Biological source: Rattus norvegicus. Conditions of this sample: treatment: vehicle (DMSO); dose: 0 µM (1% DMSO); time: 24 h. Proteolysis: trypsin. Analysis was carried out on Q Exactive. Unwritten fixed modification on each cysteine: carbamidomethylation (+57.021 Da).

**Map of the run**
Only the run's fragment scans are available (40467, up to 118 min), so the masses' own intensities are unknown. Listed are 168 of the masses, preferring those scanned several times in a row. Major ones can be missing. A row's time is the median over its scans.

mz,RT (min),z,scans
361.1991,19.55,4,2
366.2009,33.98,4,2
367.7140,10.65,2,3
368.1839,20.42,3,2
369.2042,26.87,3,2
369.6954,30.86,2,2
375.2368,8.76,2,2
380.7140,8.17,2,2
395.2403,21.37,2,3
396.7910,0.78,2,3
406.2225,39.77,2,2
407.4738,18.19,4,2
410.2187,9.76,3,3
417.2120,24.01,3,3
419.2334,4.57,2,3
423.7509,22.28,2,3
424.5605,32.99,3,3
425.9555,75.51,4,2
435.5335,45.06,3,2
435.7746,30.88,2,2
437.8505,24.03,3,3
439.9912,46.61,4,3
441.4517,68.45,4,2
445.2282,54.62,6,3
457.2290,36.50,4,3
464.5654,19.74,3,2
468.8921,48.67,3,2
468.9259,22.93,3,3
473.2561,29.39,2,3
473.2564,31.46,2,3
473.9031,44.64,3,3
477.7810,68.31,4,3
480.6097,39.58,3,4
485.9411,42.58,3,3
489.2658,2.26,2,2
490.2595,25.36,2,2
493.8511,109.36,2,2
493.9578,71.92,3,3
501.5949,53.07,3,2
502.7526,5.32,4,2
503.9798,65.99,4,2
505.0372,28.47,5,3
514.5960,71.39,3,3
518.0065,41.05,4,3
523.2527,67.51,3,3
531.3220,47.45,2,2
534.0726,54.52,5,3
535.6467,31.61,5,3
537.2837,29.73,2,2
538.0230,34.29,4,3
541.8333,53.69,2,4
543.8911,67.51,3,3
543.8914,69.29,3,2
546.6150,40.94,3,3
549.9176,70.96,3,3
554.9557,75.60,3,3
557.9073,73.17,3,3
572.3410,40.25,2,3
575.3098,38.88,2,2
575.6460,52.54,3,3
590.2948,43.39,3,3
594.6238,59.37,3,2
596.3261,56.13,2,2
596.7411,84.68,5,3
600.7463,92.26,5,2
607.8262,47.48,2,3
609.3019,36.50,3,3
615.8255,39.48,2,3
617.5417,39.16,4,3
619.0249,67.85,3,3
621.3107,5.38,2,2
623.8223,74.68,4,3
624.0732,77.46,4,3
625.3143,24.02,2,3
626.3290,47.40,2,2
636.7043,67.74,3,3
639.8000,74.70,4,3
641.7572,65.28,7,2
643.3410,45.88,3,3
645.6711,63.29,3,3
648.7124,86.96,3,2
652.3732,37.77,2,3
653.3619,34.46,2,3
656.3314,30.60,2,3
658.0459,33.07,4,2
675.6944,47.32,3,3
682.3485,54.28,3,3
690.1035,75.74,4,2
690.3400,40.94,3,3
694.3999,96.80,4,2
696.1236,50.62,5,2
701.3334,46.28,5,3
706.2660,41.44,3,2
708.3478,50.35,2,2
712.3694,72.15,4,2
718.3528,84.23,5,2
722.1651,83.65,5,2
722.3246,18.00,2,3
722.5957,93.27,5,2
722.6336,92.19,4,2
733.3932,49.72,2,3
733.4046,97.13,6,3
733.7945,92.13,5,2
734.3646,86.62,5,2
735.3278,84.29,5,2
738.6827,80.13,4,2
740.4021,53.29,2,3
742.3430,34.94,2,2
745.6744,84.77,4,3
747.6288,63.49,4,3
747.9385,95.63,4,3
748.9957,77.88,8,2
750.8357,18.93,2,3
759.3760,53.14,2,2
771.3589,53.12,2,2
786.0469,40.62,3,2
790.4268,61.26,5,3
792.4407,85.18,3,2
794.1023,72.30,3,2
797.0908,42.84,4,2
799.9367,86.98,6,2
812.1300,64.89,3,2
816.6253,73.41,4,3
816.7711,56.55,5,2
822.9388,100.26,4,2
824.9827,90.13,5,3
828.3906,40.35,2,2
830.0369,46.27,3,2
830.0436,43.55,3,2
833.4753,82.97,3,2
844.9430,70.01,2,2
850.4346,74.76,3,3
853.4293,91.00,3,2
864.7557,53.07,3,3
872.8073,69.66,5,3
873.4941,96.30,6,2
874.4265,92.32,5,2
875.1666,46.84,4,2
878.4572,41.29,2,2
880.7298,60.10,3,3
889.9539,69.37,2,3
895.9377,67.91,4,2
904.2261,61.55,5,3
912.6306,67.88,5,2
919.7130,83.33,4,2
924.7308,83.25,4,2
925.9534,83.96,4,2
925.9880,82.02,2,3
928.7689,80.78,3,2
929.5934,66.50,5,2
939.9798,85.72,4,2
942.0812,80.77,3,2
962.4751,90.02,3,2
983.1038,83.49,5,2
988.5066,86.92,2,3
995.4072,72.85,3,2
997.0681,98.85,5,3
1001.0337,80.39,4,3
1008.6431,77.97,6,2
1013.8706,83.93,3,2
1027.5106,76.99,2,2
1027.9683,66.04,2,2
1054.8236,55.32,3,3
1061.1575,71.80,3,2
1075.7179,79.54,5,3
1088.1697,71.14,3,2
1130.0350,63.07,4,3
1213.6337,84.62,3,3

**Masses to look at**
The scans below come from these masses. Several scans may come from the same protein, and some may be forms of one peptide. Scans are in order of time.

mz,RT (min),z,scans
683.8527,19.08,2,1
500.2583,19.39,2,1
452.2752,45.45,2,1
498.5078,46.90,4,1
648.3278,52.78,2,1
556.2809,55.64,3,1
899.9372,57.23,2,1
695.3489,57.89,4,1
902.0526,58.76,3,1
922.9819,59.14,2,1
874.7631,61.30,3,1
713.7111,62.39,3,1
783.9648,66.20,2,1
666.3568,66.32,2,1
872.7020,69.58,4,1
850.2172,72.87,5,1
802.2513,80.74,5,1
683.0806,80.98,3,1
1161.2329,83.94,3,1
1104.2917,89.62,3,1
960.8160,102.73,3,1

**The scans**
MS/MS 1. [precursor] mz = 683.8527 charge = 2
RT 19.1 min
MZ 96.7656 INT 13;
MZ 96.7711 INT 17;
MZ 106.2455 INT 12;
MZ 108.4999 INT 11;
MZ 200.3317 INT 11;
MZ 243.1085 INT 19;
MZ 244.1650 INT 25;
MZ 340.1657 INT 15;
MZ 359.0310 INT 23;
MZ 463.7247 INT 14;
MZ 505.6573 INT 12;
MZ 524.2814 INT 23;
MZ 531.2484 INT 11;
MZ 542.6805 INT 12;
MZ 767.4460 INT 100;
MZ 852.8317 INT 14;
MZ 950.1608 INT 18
Peaks accounted for: 243.1085 b2, 767.4460 y7
Candidates, best first:
#1 QNEVEIPSPTPR [0.60]
#2 none of these [0.40]

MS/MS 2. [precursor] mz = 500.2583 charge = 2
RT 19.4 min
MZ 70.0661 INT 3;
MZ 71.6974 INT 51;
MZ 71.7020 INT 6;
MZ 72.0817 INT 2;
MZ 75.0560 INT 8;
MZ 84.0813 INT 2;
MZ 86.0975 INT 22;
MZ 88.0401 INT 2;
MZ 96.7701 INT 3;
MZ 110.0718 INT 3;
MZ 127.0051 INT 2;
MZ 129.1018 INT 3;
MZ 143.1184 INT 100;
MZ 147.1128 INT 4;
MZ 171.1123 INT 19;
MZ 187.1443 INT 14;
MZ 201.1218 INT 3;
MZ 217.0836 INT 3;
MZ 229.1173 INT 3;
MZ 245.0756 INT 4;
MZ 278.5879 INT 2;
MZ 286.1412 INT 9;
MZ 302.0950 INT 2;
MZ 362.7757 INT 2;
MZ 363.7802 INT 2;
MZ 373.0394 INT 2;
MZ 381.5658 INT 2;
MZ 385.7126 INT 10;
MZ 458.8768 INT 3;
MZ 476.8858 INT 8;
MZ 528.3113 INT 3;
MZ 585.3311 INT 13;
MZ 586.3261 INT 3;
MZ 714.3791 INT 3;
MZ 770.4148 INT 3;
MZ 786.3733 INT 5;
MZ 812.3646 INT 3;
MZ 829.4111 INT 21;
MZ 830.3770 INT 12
Peaks accounted for: 70.0661 immonium P, 84.0813 immonium K-NH3, 86.0975 immonium L/I, 88.0401 immonium D, 129.1018 y1-H2O, 143.1184 a2, 147.1128 y1, 171.1123 b2, 201.1218 internal ID-CO, 217.0836 internal DE-CO, 229.1173 internal ID, 245.0756 internal DE, 286.1412 b3, 528.3113 y5, 585.3311 y6, 714.3791 y7, 812.3646 y8-NH3, 829.4111 y8
Candidates, best first:
#1 GIDEGPNGLK [0.99]

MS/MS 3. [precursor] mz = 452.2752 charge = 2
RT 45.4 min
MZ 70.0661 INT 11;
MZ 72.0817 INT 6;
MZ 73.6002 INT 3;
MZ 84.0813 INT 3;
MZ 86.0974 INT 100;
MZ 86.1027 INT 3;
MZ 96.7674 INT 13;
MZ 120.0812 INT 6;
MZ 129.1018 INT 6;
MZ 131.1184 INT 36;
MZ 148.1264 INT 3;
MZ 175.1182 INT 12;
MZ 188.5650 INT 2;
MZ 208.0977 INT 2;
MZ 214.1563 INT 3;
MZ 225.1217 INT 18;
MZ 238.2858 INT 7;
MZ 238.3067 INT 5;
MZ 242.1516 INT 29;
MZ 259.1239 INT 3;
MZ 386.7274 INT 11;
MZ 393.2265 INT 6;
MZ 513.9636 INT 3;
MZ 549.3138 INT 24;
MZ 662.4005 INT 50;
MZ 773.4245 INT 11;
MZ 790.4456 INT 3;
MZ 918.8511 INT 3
Peaks accounted for: 72.0817 immonium V, 86.0974 immonium L/I, 120.0812 immonium F, 175.1182 y1, 214.1563 a2, 225.1217 b2-NH3, 242.1516 b2, 393.2265 y3, 549.3138 y5, 662.4005 y6, 773.4245 y7-NH3, 790.4456 y7
Candidates, best first:
#1 LQLGVFAR [0.99]

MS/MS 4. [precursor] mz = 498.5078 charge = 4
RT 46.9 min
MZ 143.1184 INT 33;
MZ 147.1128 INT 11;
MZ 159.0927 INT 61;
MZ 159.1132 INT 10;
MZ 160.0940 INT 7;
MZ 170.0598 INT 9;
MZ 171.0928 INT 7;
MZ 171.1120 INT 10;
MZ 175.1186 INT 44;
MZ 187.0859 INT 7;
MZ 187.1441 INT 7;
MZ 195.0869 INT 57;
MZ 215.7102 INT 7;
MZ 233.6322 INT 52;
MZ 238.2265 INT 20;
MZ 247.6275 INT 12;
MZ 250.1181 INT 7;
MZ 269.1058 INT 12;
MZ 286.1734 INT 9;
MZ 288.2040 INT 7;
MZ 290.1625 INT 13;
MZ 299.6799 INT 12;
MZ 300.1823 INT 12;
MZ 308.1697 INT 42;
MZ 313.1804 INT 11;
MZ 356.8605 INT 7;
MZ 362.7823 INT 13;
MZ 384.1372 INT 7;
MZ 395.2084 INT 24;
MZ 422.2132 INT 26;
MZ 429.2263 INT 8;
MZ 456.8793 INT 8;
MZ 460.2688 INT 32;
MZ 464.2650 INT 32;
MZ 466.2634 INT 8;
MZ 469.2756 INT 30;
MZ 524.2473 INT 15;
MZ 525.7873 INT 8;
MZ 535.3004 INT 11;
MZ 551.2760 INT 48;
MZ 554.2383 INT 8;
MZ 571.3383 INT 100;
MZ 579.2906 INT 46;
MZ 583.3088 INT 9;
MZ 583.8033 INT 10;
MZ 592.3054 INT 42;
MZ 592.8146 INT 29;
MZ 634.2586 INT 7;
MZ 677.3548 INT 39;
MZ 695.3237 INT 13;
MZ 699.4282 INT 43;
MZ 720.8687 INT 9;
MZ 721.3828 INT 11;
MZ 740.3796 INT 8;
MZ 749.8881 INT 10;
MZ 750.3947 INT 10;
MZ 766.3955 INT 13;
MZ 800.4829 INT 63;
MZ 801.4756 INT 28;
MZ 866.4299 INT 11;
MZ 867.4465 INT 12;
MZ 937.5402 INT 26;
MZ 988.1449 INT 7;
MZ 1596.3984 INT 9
Peaks accounted for: 143.1184 internal GI-CO, 159.0927 immonium W, 160.0940 immonium W iso1, 171.1120 internal GI, 175.1186 y1, 195.0869 b2, 247.6275 b4(2+), 269.1058 internal MH, 286.1734 y4(2+), 288.2040 y2, 290.1625 b3-H2O, 308.1697 b3, 313.1804 y7(3+), 356.8605 y8(3+), 395.2084 y9(3+), 460.2688 y7-H2O(2+), 469.2756 y7(2+), 525.7873 y8-H2O(2+), 551.2760 b5, 571.3383 y4, 583.3088 y9-H2O(2+), 583.8033 y9-NH3(2+), 592.3054 y9(2+), 677.3548 y11(2+), 695.3237 b7, 699.4282 y5, 720.8687 y12(2+), 740.3796 y13-H2O(2+), 800.4829 y6, 937.5402 y7
Candidates, best first:
#1 HGIWGSGLDMHTKPWIR [0.99]

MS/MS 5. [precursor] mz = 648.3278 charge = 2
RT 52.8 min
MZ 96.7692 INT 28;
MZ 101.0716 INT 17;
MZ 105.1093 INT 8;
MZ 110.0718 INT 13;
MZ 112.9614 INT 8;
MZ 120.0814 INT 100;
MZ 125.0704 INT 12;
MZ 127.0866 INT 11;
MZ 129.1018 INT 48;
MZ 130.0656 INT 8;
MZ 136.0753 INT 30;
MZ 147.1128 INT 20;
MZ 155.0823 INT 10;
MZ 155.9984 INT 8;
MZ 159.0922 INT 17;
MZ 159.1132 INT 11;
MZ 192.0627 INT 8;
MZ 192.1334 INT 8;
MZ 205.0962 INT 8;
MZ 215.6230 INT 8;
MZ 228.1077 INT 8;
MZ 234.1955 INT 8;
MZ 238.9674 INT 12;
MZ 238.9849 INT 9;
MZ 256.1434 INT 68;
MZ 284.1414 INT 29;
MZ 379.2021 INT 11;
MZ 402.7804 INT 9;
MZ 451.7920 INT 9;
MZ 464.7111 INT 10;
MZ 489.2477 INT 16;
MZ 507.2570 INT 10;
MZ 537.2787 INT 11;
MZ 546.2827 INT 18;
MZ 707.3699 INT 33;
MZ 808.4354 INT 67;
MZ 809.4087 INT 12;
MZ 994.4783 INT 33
Peaks accounted for: 101.0716 immonium Q, 120.0814 immonium F, 127.0866 internal GP-CO, 129.1018 y1-H2O, 147.1128 y1, 155.0823 internal GP, 159.0922 immonium W, 205.0962 b2, 284.1414 b3-H2O, 379.2021 y3, 489.2477 y4-H2O, 507.2570 y4, 537.2787 y9-H2O(2+), 546.2827 y9(2+), 707.3699 y6, 808.4354 y7
Candidates, best first:
#1 FGPWTSLQTMK [0.99]

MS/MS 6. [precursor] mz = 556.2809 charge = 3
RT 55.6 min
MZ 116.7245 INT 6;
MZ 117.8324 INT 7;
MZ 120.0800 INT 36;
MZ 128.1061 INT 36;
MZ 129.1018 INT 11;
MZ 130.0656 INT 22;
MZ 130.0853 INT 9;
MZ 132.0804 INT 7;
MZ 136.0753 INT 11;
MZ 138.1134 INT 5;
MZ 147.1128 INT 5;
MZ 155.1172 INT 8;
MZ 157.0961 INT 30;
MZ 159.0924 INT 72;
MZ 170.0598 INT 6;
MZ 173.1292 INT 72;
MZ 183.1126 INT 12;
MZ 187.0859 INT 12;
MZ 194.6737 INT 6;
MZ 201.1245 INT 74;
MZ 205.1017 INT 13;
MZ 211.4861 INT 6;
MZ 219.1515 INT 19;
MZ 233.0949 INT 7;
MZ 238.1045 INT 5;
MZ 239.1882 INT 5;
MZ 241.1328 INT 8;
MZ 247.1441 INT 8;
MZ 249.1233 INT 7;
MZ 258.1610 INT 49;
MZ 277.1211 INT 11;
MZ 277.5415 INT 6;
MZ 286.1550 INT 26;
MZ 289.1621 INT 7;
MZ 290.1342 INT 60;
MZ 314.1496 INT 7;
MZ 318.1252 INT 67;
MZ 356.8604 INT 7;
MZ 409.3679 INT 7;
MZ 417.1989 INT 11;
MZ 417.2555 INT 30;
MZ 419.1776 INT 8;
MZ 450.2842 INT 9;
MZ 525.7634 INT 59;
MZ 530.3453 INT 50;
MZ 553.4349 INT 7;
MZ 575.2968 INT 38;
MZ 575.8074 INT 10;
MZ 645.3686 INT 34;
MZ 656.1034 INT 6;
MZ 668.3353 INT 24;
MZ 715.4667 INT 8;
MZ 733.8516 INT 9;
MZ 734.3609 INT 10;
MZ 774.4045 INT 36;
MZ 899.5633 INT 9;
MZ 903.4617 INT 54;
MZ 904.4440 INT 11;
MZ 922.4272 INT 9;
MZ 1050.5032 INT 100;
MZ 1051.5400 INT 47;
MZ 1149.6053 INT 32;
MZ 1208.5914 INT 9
Peaks accounted for: 120.0800 immonium F, 129.1018 y1-H2O, 130.0853 y1-NH3, 147.1128 y1, 159.0924 immonium W, 173.1292 a2, 183.1126 b2-H2O, 201.1245 b2, 205.1017 internal TM-CO, 233.0949 internal TM, 247.1441 internal VF, 258.1610 internal WV-CO, 286.1550 internal WV, 290.1342 internal MW-CO, 314.1496 b3-H2O, 318.1252 internal MW, 417.2555 y4, 525.7634 y9(2+), 530.3453 y5, 575.2968 y10(2+), 645.3686 y6, 668.3353 y11(2+), 733.8516 y12(2+), 774.4045 y7, 903.4617 y8, 1050.5032 y9, 1149.6053 y10
Candidates, best first:
#1 VTMWVFEEDIGGRK [0.99]

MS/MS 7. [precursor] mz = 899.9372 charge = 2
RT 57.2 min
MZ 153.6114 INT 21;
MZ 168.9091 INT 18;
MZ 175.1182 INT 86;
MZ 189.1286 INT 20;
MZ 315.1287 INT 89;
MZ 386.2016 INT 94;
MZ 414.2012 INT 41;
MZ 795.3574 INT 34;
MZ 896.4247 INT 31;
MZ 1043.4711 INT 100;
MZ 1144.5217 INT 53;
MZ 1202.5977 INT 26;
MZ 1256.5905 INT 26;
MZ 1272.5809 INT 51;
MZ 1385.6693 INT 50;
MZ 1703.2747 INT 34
Peaks accounted for: 175.1182 y1, 315.1287 b4, 386.2016 a5, 414.2012 b5, 795.3574 y7, 896.4247 y8, 1043.4711 y9, 1144.5217 y10, 1272.5809 y11, 1385.6693 y12
Candidates, best first:
#1 AGADVLQTFTFSAAEDR [0.99]

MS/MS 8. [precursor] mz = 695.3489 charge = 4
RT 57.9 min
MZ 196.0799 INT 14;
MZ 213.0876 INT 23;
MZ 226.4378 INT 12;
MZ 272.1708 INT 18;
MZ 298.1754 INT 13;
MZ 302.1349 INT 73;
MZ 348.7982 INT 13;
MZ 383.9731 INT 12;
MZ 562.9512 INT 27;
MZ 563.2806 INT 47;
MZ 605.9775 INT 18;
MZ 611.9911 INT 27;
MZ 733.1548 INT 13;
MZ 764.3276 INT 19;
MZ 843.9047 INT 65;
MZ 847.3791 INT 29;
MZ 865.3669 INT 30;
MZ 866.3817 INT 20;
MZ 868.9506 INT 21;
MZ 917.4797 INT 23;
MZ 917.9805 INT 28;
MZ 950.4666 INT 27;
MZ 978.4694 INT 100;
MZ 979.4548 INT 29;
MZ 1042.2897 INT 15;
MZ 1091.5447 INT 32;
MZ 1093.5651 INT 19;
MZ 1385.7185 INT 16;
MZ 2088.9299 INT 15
Peaks accounted for: 213.0876 internal PD, 298.1754 internal PSL, 302.1349 y3, 562.9512 y16(3+), 563.2806 y16(3+) iso1, 764.3276 b5, 843.9047 y16(2+), 847.3791 b6-H2O, 865.3669 b6, 950.4666 a7, 978.4694 b7, 1091.5447 b8
Candidates, best first:
#1 REYWETLLPASGRPFCPSLSKPDA with an M+1 precursor [0.60]
#2 none of these [0.40]

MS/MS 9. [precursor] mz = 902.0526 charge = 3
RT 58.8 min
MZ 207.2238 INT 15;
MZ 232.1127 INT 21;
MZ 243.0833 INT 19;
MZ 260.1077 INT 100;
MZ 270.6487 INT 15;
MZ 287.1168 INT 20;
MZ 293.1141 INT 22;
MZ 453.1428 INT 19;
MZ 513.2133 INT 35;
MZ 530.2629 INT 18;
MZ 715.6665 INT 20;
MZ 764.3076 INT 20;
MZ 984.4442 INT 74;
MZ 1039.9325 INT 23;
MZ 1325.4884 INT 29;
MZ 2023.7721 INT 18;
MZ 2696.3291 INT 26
Peaks accounted for: 232.1127 a2, 260.1077 b2, 287.1168 y2, 293.1141 internal YE, 453.1428 internal CYE, 513.2133 y4, 530.2629 internal PVGEF, 764.3076 y6, 984.4442 y16(2+), 1039.9325 y17-NH3(2+)
Candidates, best first:
#1 VCYEGQPVGEFICCLQNHPEHM [0.60]
#2 none of these [0.40]

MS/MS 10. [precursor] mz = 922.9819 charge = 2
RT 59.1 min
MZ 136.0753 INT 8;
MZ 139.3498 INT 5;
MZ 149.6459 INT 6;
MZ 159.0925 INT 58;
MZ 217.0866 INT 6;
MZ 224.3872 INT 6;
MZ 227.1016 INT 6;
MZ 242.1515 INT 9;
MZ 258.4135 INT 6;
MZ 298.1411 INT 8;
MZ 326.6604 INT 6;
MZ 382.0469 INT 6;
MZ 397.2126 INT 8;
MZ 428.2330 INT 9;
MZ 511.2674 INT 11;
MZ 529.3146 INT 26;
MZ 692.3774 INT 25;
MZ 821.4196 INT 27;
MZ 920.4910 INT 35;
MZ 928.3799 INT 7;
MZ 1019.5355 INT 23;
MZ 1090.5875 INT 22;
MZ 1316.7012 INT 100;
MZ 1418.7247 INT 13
Peaks accounted for: 136.0753 immonium Y, 159.0925 immonium W, 242.1515 b3, 298.1411 internal PEA, 397.2126 internal PEAV, 428.2330 b4, 511.2674 b5-H2O, 529.3146 y5, 692.3774 y6, 821.4196 y7, 920.4910 y8, 1090.5875 y10, 1316.7012 y12
Candidates, best first:
#1 AGLWTPEAVVEYPSAVR [0.99]

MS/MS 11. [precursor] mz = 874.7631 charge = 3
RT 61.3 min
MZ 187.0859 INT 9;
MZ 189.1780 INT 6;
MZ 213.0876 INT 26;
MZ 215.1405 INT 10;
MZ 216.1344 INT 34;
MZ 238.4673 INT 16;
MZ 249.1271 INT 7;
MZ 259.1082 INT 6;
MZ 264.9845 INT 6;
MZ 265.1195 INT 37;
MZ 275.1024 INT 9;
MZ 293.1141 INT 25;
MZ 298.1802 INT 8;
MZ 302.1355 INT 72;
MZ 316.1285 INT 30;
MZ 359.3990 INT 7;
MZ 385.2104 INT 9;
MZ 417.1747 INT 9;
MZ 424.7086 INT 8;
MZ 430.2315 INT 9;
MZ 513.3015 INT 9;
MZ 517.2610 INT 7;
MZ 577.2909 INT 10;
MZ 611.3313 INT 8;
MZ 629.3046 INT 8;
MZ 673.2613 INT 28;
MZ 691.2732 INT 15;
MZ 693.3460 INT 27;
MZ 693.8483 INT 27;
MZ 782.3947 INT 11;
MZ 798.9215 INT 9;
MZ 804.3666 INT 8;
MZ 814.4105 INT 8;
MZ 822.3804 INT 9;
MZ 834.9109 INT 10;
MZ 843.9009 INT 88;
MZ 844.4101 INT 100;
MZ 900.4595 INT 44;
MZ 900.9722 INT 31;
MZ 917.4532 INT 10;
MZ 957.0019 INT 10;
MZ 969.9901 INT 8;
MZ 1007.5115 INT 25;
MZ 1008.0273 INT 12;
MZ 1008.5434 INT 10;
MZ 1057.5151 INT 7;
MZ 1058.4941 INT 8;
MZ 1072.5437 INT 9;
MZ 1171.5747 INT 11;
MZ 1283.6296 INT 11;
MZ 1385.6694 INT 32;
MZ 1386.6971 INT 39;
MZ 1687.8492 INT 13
Peaks accounted for: 213.0876 internal PD, 215.1405 internal TL, 216.1344 internal SK, 265.1195 a2, 275.1024 b2-H2O, 293.1141 b2, 302.1355 y3, 316.1285 internal WE, 385.2104 internal PSLS, 417.1747 internal WET, 430.2315 y4, 513.3015 internal PSLSK, 517.2610 y5, 691.2732 b5-H2O, 693.3460 b12-H2O(2+), 693.8483 b12-NH3(2+), 804.3666 b6-H2O, 822.3804 b6, 834.9109 y16-H2O(2+), 900.4595 y17(2+), 917.4532 b7-H2O, 957.0019 y18(2+), 1007.5115 y19(2+), 1385.6694 b12-H2O
Candidates, best first:
#1 EYWETLLPASGRPFCPSLSKPDA with an M+1 precursor [0.90]

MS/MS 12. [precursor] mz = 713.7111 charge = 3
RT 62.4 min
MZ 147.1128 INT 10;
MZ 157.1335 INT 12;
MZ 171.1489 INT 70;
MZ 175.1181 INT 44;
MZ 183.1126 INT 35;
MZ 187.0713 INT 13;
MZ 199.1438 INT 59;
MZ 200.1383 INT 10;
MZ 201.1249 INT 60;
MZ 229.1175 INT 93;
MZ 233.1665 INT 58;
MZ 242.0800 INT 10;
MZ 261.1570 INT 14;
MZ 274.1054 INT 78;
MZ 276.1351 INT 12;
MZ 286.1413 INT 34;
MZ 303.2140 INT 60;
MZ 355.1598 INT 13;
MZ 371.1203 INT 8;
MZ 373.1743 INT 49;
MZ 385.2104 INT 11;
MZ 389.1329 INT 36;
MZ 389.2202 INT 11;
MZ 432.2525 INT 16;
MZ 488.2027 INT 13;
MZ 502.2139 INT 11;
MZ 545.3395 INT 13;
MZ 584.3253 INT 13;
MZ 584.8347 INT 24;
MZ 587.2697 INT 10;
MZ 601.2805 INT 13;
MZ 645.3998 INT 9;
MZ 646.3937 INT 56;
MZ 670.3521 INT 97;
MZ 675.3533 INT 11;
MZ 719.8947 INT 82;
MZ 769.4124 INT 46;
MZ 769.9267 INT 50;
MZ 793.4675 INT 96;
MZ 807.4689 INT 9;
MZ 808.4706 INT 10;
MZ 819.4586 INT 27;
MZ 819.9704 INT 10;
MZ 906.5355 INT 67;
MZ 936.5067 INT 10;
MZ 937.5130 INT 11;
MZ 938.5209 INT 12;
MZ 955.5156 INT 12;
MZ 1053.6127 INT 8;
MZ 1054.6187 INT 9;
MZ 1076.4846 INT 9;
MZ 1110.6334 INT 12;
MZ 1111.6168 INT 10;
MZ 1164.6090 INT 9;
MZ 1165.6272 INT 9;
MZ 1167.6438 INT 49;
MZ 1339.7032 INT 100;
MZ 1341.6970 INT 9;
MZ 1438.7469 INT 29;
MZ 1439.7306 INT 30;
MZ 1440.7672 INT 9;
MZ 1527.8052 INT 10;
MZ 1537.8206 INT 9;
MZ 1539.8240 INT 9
Peaks accounted for: 171.1489 internal VV-CO, 175.1181 y1, 187.0713 internal GE, 199.1438 internal VV, 201.1249 a2, 229.1175 b2, 233.1665 internal FL-CO, 261.1570 internal FL, 286.1413 internal GEV, 303.2140 y2, 355.1598 b4-H2O, 373.1743 b4, 385.2104 internal GEVV, 432.2525 y3, 502.2139 b5, 545.3395 y4, 584.3253 y10(2+), 601.2805 b6, 646.3937 y5, 670.3521 y12(2+), 719.8947 y13(2+), 769.4124 y14(2+), 793.4675 y6, 906.5355 y7, 955.5156 y18(2+), 1053.6127 y8, 1054.6187 y8 iso1, 1110.6334 y9, 1167.6438 y10, 1339.7032 y12, 1438.7469 y13, 1537.8206 y14
Candidates, best first:
#1 LDSGEVVVGDGGFLFTLEKR with an M+1 precursor [0.99]

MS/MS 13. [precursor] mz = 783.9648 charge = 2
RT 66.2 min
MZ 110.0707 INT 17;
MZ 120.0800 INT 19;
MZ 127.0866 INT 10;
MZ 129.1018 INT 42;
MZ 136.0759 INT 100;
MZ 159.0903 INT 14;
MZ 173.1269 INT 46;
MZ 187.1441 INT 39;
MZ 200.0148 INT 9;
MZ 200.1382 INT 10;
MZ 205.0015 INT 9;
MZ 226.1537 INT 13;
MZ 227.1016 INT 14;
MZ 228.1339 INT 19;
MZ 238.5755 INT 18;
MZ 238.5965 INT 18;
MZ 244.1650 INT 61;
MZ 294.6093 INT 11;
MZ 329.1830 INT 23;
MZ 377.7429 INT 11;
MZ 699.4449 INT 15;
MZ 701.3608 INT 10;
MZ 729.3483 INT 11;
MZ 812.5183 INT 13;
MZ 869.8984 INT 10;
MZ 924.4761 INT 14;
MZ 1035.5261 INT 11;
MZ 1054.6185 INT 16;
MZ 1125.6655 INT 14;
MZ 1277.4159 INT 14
Peaks accounted for: 129.1018 y1-H2O, 187.1441 a2, 226.1537 y2-H2O, 244.1650 y2, 329.1830 b3, 699.4449 y6, 812.5183 y7, 1054.6185 y9, 1125.6655 y10
Candidates, best first:
#1 TLNLAQNLLTQLPK [0.90]

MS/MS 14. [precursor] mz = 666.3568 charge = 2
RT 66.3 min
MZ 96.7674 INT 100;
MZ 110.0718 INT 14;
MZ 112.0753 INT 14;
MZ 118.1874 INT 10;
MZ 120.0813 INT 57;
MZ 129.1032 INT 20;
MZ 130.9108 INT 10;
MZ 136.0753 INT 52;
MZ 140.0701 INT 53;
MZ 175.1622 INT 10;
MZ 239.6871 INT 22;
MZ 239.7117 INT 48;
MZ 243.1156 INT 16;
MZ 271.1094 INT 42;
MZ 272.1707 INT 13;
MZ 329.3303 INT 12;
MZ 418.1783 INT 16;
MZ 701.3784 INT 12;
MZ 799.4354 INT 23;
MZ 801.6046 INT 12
Peaks accounted for: no assignments
Candidates, best first: no reliable match

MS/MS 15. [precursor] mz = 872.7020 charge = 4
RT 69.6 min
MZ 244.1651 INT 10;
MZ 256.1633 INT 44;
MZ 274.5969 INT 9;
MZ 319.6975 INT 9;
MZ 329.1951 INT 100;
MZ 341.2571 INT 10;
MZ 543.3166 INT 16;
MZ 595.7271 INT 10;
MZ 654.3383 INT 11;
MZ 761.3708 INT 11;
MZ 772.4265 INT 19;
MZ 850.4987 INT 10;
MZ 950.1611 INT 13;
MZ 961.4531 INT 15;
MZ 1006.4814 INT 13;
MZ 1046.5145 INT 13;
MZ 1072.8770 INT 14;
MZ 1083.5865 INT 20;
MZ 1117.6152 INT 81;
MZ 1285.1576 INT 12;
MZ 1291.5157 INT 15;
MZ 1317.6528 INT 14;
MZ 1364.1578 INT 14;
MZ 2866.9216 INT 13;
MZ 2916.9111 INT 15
Peaks accounted for: 256.1633 b3, 329.1951 y3, 543.3166 y5, 1083.5865 y10
Candidates, best first:
#1 LAALPEDLFHHMDTLESLQLQGNQLQTLPGR with an M+2 precursor [0.55]
#2 none of these [0.45]

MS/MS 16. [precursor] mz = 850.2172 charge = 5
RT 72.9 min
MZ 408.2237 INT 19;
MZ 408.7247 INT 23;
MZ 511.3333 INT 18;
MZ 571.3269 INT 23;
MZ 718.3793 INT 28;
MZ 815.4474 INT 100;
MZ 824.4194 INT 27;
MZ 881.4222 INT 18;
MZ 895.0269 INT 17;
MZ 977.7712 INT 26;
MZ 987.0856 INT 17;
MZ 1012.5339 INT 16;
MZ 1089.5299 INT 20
Peaks accounted for: 408.2237 y7(2+), 408.7247 y7(2+) iso1, 571.3269 y5, 718.3793 y6, 815.4474 y7, 1089.5299 y9-H2O
Candidates, best first:
#1 DAGLQAHLM[+15.9949]VQCLGFHTPDCGKGGFVDLPEYPFGLEPR with an M+2 precursor [0.50]
#2 none of these [0.50]

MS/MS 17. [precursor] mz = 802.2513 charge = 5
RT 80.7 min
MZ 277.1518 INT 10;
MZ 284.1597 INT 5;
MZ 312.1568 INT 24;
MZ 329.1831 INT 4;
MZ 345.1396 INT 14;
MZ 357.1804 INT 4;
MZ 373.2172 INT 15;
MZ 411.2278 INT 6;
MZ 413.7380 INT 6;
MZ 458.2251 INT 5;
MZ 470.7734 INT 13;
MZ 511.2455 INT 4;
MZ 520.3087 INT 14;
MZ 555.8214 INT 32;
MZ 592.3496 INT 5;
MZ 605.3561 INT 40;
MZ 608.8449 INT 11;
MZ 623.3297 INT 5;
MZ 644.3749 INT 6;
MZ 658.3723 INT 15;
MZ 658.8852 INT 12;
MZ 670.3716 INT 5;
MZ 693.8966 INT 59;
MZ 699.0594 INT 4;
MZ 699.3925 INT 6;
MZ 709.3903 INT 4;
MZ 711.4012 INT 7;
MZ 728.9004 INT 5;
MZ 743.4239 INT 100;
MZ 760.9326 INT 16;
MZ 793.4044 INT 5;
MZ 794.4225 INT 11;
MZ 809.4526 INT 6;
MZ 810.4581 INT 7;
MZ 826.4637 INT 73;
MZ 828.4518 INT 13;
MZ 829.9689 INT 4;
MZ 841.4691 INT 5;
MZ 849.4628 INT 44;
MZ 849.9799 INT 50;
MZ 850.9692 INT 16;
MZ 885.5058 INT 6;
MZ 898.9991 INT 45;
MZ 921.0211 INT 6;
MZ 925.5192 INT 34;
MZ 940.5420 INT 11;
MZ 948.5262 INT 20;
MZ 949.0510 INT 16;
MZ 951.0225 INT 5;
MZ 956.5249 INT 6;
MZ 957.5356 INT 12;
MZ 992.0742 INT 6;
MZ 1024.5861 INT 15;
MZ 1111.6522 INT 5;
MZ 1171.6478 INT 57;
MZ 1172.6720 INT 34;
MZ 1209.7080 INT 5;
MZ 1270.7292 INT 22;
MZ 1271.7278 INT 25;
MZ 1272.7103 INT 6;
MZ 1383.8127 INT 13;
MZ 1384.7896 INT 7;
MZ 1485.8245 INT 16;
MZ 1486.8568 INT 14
Peaks accounted for: 277.1518 b2, 345.1396 internal TGAD, 373.2172 b10(3+), 413.7380 y7(2+), 592.3496 y5, 608.8449 b11(2+), 623.3297 internal PHQFI, 658.3723 b12(2+), 693.8966 b13(2+), 699.0594 b20(3+), 699.3925 b20(3+) iso1, 743.4239 b14(2+), 809.4526 b7, 810.4581 b7 iso1, 826.4637 y7, 849.4628 b16(2+), 898.9991 b17(2+), 921.0211 y17(2+), 925.5192 y8, 948.5262 b18(2+), 956.5249 y18(2+), 992.0742 y19(2+), 1024.5861 y9, 1171.6478 y10, 1270.7292 y11, 1271.7278 y11 iso1, 1383.8127 y12
Candidates, best first:
#1 YLPGHKLPPNVVAVPDVVQAATGADILVFVVPHQFIGK with an M+1 precursor [0.90]
#2 YLPGHKLPPNVVAVPDVVQ[+0.9840]AATGADILVFVVPHQFIGK [0.05]
A deamidated peptide is hard to tell from a heavier isotope of the unmodified one.

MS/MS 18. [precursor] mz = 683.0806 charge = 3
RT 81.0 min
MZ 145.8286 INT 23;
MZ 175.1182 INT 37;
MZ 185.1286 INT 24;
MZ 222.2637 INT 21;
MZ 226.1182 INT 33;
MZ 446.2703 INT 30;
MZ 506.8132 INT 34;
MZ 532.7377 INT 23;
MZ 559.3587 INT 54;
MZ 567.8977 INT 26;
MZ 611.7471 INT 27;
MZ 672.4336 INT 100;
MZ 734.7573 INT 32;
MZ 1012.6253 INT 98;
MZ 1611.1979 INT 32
Peaks accounted for: 175.1182 y1, 185.1286 b2, 226.1182 internal PQ, 446.2703 y4, 506.8132 y10(2+), 559.3587 y5, 672.4336 y6, 1012.6253 y10
Candidates, best first:
#1 ALAPQLAGLLSPGSVLLLSAR [0.90]

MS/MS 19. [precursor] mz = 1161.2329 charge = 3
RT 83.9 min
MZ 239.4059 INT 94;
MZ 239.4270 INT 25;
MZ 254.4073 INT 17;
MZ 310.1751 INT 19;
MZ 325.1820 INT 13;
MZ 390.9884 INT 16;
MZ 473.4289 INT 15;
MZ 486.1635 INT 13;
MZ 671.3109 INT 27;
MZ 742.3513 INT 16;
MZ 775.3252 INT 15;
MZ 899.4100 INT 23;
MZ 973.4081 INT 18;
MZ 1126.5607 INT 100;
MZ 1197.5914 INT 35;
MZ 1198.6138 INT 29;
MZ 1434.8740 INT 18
Peaks accounted for: 310.1751 y2, 671.3109 b6, 742.3513 b7, 973.4081 b9, 1126.5607 y10, 1197.5914 y11
Candidates, best first:
#1 WEAVNAAACDLAQEVADGGAALVAGGICQTSLYK with an M+2 precursor [0.60]
#2 none of these [0.40]

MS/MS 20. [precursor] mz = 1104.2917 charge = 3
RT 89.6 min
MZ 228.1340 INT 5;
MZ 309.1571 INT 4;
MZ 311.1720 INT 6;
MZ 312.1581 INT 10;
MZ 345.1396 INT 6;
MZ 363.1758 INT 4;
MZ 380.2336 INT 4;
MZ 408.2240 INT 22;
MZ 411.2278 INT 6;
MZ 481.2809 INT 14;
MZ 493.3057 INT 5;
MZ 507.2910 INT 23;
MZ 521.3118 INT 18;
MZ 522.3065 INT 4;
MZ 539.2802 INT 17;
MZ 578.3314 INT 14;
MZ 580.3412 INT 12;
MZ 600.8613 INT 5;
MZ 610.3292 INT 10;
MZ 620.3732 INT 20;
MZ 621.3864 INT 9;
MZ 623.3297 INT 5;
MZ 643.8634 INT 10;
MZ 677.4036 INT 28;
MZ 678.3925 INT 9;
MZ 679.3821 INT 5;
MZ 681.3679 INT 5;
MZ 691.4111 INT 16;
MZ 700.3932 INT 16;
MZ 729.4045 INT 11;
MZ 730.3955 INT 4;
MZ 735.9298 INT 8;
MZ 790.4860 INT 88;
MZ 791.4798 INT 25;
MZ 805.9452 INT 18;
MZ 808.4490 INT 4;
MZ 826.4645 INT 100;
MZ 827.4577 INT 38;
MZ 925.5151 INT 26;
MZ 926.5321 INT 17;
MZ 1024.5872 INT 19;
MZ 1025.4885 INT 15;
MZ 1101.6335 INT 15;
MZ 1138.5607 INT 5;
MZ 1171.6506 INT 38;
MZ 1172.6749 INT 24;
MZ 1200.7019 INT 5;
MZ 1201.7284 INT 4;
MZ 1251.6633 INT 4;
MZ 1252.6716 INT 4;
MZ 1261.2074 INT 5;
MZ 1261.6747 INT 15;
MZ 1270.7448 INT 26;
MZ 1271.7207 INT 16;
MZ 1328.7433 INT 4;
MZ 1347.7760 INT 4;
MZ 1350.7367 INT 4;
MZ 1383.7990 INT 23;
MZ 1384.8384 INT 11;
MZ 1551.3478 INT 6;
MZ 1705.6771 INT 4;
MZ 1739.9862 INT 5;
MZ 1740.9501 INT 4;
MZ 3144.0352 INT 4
Peaks accounted for: 228.1340 internal VQ, 309.1571 internal PPN, 311.1720 internal PNV, 312.1581 internal VPD, 345.1396 internal TGAD, 363.1758 internal PHQ, 408.2240 internal PPNV, 481.2809 internal PNVVA, 507.2910 internal PPNVV, 521.3118 b5, 539.2802 internal PDVVQ, 578.3314 internal PPNVVA, 620.3732 b6, 623.3297 internal PHQFI, 691.4111 b7, 729.4045 y6, 790.4860 b8, 826.4645 y7, 925.5151 y8, 1024.5872 y9, 1101.6335 b11, 1171.6506 y10, 1200.7019 b12, 1252.6716 y24-NH3(2+), 1261.2074 y24(2+), 1270.7448 y11, 1328.7433 b13, 1383.7990 y12, 1739.9862 y16
Candidates, best first:
#1 LPPNVVAVPDVVQAATGADILVFVVPHQFIGK [0.90]

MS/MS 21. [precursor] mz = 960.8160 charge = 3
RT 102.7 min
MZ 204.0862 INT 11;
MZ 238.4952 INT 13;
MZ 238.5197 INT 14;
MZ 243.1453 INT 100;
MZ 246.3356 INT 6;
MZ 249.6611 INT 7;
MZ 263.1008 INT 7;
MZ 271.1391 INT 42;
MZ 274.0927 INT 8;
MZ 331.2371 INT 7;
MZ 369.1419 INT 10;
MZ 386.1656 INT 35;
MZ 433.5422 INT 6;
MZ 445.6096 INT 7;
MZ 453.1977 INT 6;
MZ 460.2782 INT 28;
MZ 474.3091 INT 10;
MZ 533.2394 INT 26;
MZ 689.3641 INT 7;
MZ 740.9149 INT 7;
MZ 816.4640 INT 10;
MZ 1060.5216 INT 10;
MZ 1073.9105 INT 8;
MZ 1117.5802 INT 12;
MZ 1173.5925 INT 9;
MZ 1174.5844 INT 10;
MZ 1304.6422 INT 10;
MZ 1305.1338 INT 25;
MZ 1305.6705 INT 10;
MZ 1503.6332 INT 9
Peaks accounted for: no assignments
Candidates, best first: none found

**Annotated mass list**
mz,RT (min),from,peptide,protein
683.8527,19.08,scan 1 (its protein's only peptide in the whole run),QNEVEIPSPTPR (uncertain),"Pde4a, if the peptide is right (rests on one peptide)"
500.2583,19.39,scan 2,GIDEGPNGLK,Gpd1
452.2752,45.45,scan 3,LQLGVFAR,Bhmt2
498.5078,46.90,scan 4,HGIWGSGLDMHTKPWIR,Bhmt2
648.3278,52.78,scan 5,FGPWTSLQTMK,Bhmt2
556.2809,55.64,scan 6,VTMWVFEEDIGGRK,Gpd1
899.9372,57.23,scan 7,AGADVLQTFTFSAAEDR,Bhmt2
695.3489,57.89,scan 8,REYWETLLPASGRPFCPSLSKPDA with an M+1 precursor (uncertain),"Bhmt2, if the peptide is right"
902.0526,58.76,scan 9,VCYEGQPVGEFICCLQNHPEHM (uncertain),"Gpd1, if the peptide is right"
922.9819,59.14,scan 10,AGLWTPEAVVEYPSAVR,Bhmt2
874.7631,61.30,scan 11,EYWETLLPASGRPFCPSLSKPDA with an M+1 precursor,Bhmt2
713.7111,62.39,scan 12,LDSGEVVVGDGGFLFTLEKR with an M+1 precursor,Bhmt2
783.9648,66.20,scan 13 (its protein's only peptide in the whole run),TLNLAQNLLTQLPK,Cpn2 (rests on one peptide)
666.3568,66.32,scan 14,unassigned,-
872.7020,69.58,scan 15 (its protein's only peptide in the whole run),LAALPEDLFHHMDTLESLQLQGNQLQTLPGR with an M+2 precursor (uncertain),"Cpn2, if the peptide is right (rests on one peptide)"
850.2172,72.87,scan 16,DAGLQAHLM[+15.9949]VQCLGFHTPDCGKGGFVDLPEYPFGLEPR with an M+2 precursor (only a guess),"Bhmt2, if the peptide is right"
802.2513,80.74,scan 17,YLPGHKLPPNVVAVPDVVQAATGADILVFVVPHQFIGK with an M+1 precursor,Gpd1
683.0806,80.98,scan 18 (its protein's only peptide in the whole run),ALAPQLAGLLSPGSVLLLSAR,Spr (rests on one peptide)
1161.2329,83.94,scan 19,WEAVNAAACDLAQEVADGGAALVAGGICQTSLYK with an M+2 precursor (uncertain),"Bhmt2, if the peptide is right"
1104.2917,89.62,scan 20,LPPNVVAVPDVVQAATGADILVFVVPHQFIGK,Gpd1
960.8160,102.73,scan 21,unassigned,-

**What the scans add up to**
- Scans 2, 6, 17 and 20: 4 peptides of Glycerol-3-phosphate dehydrogenase [NAD(+)], cytoplasmic (Gpd1, O35077). These scans cover residues 36-49, 63-100 and 121-130 of its 349 residues. Scan 9 may belong here too.
- Scans 3, 4, 5, 7, 10, 11 and 12: 7 peptides of S-methylmethionine--homocysteine S-methyltransferase BHMT2 (Bhmt2, Q68FT5). These scans cover residues 17-36, 41-57, 66-82, 134-141, 210-220, 319-335 and 341-363 of its 363 residues. Scans 8, 16 and 19 may belong here too.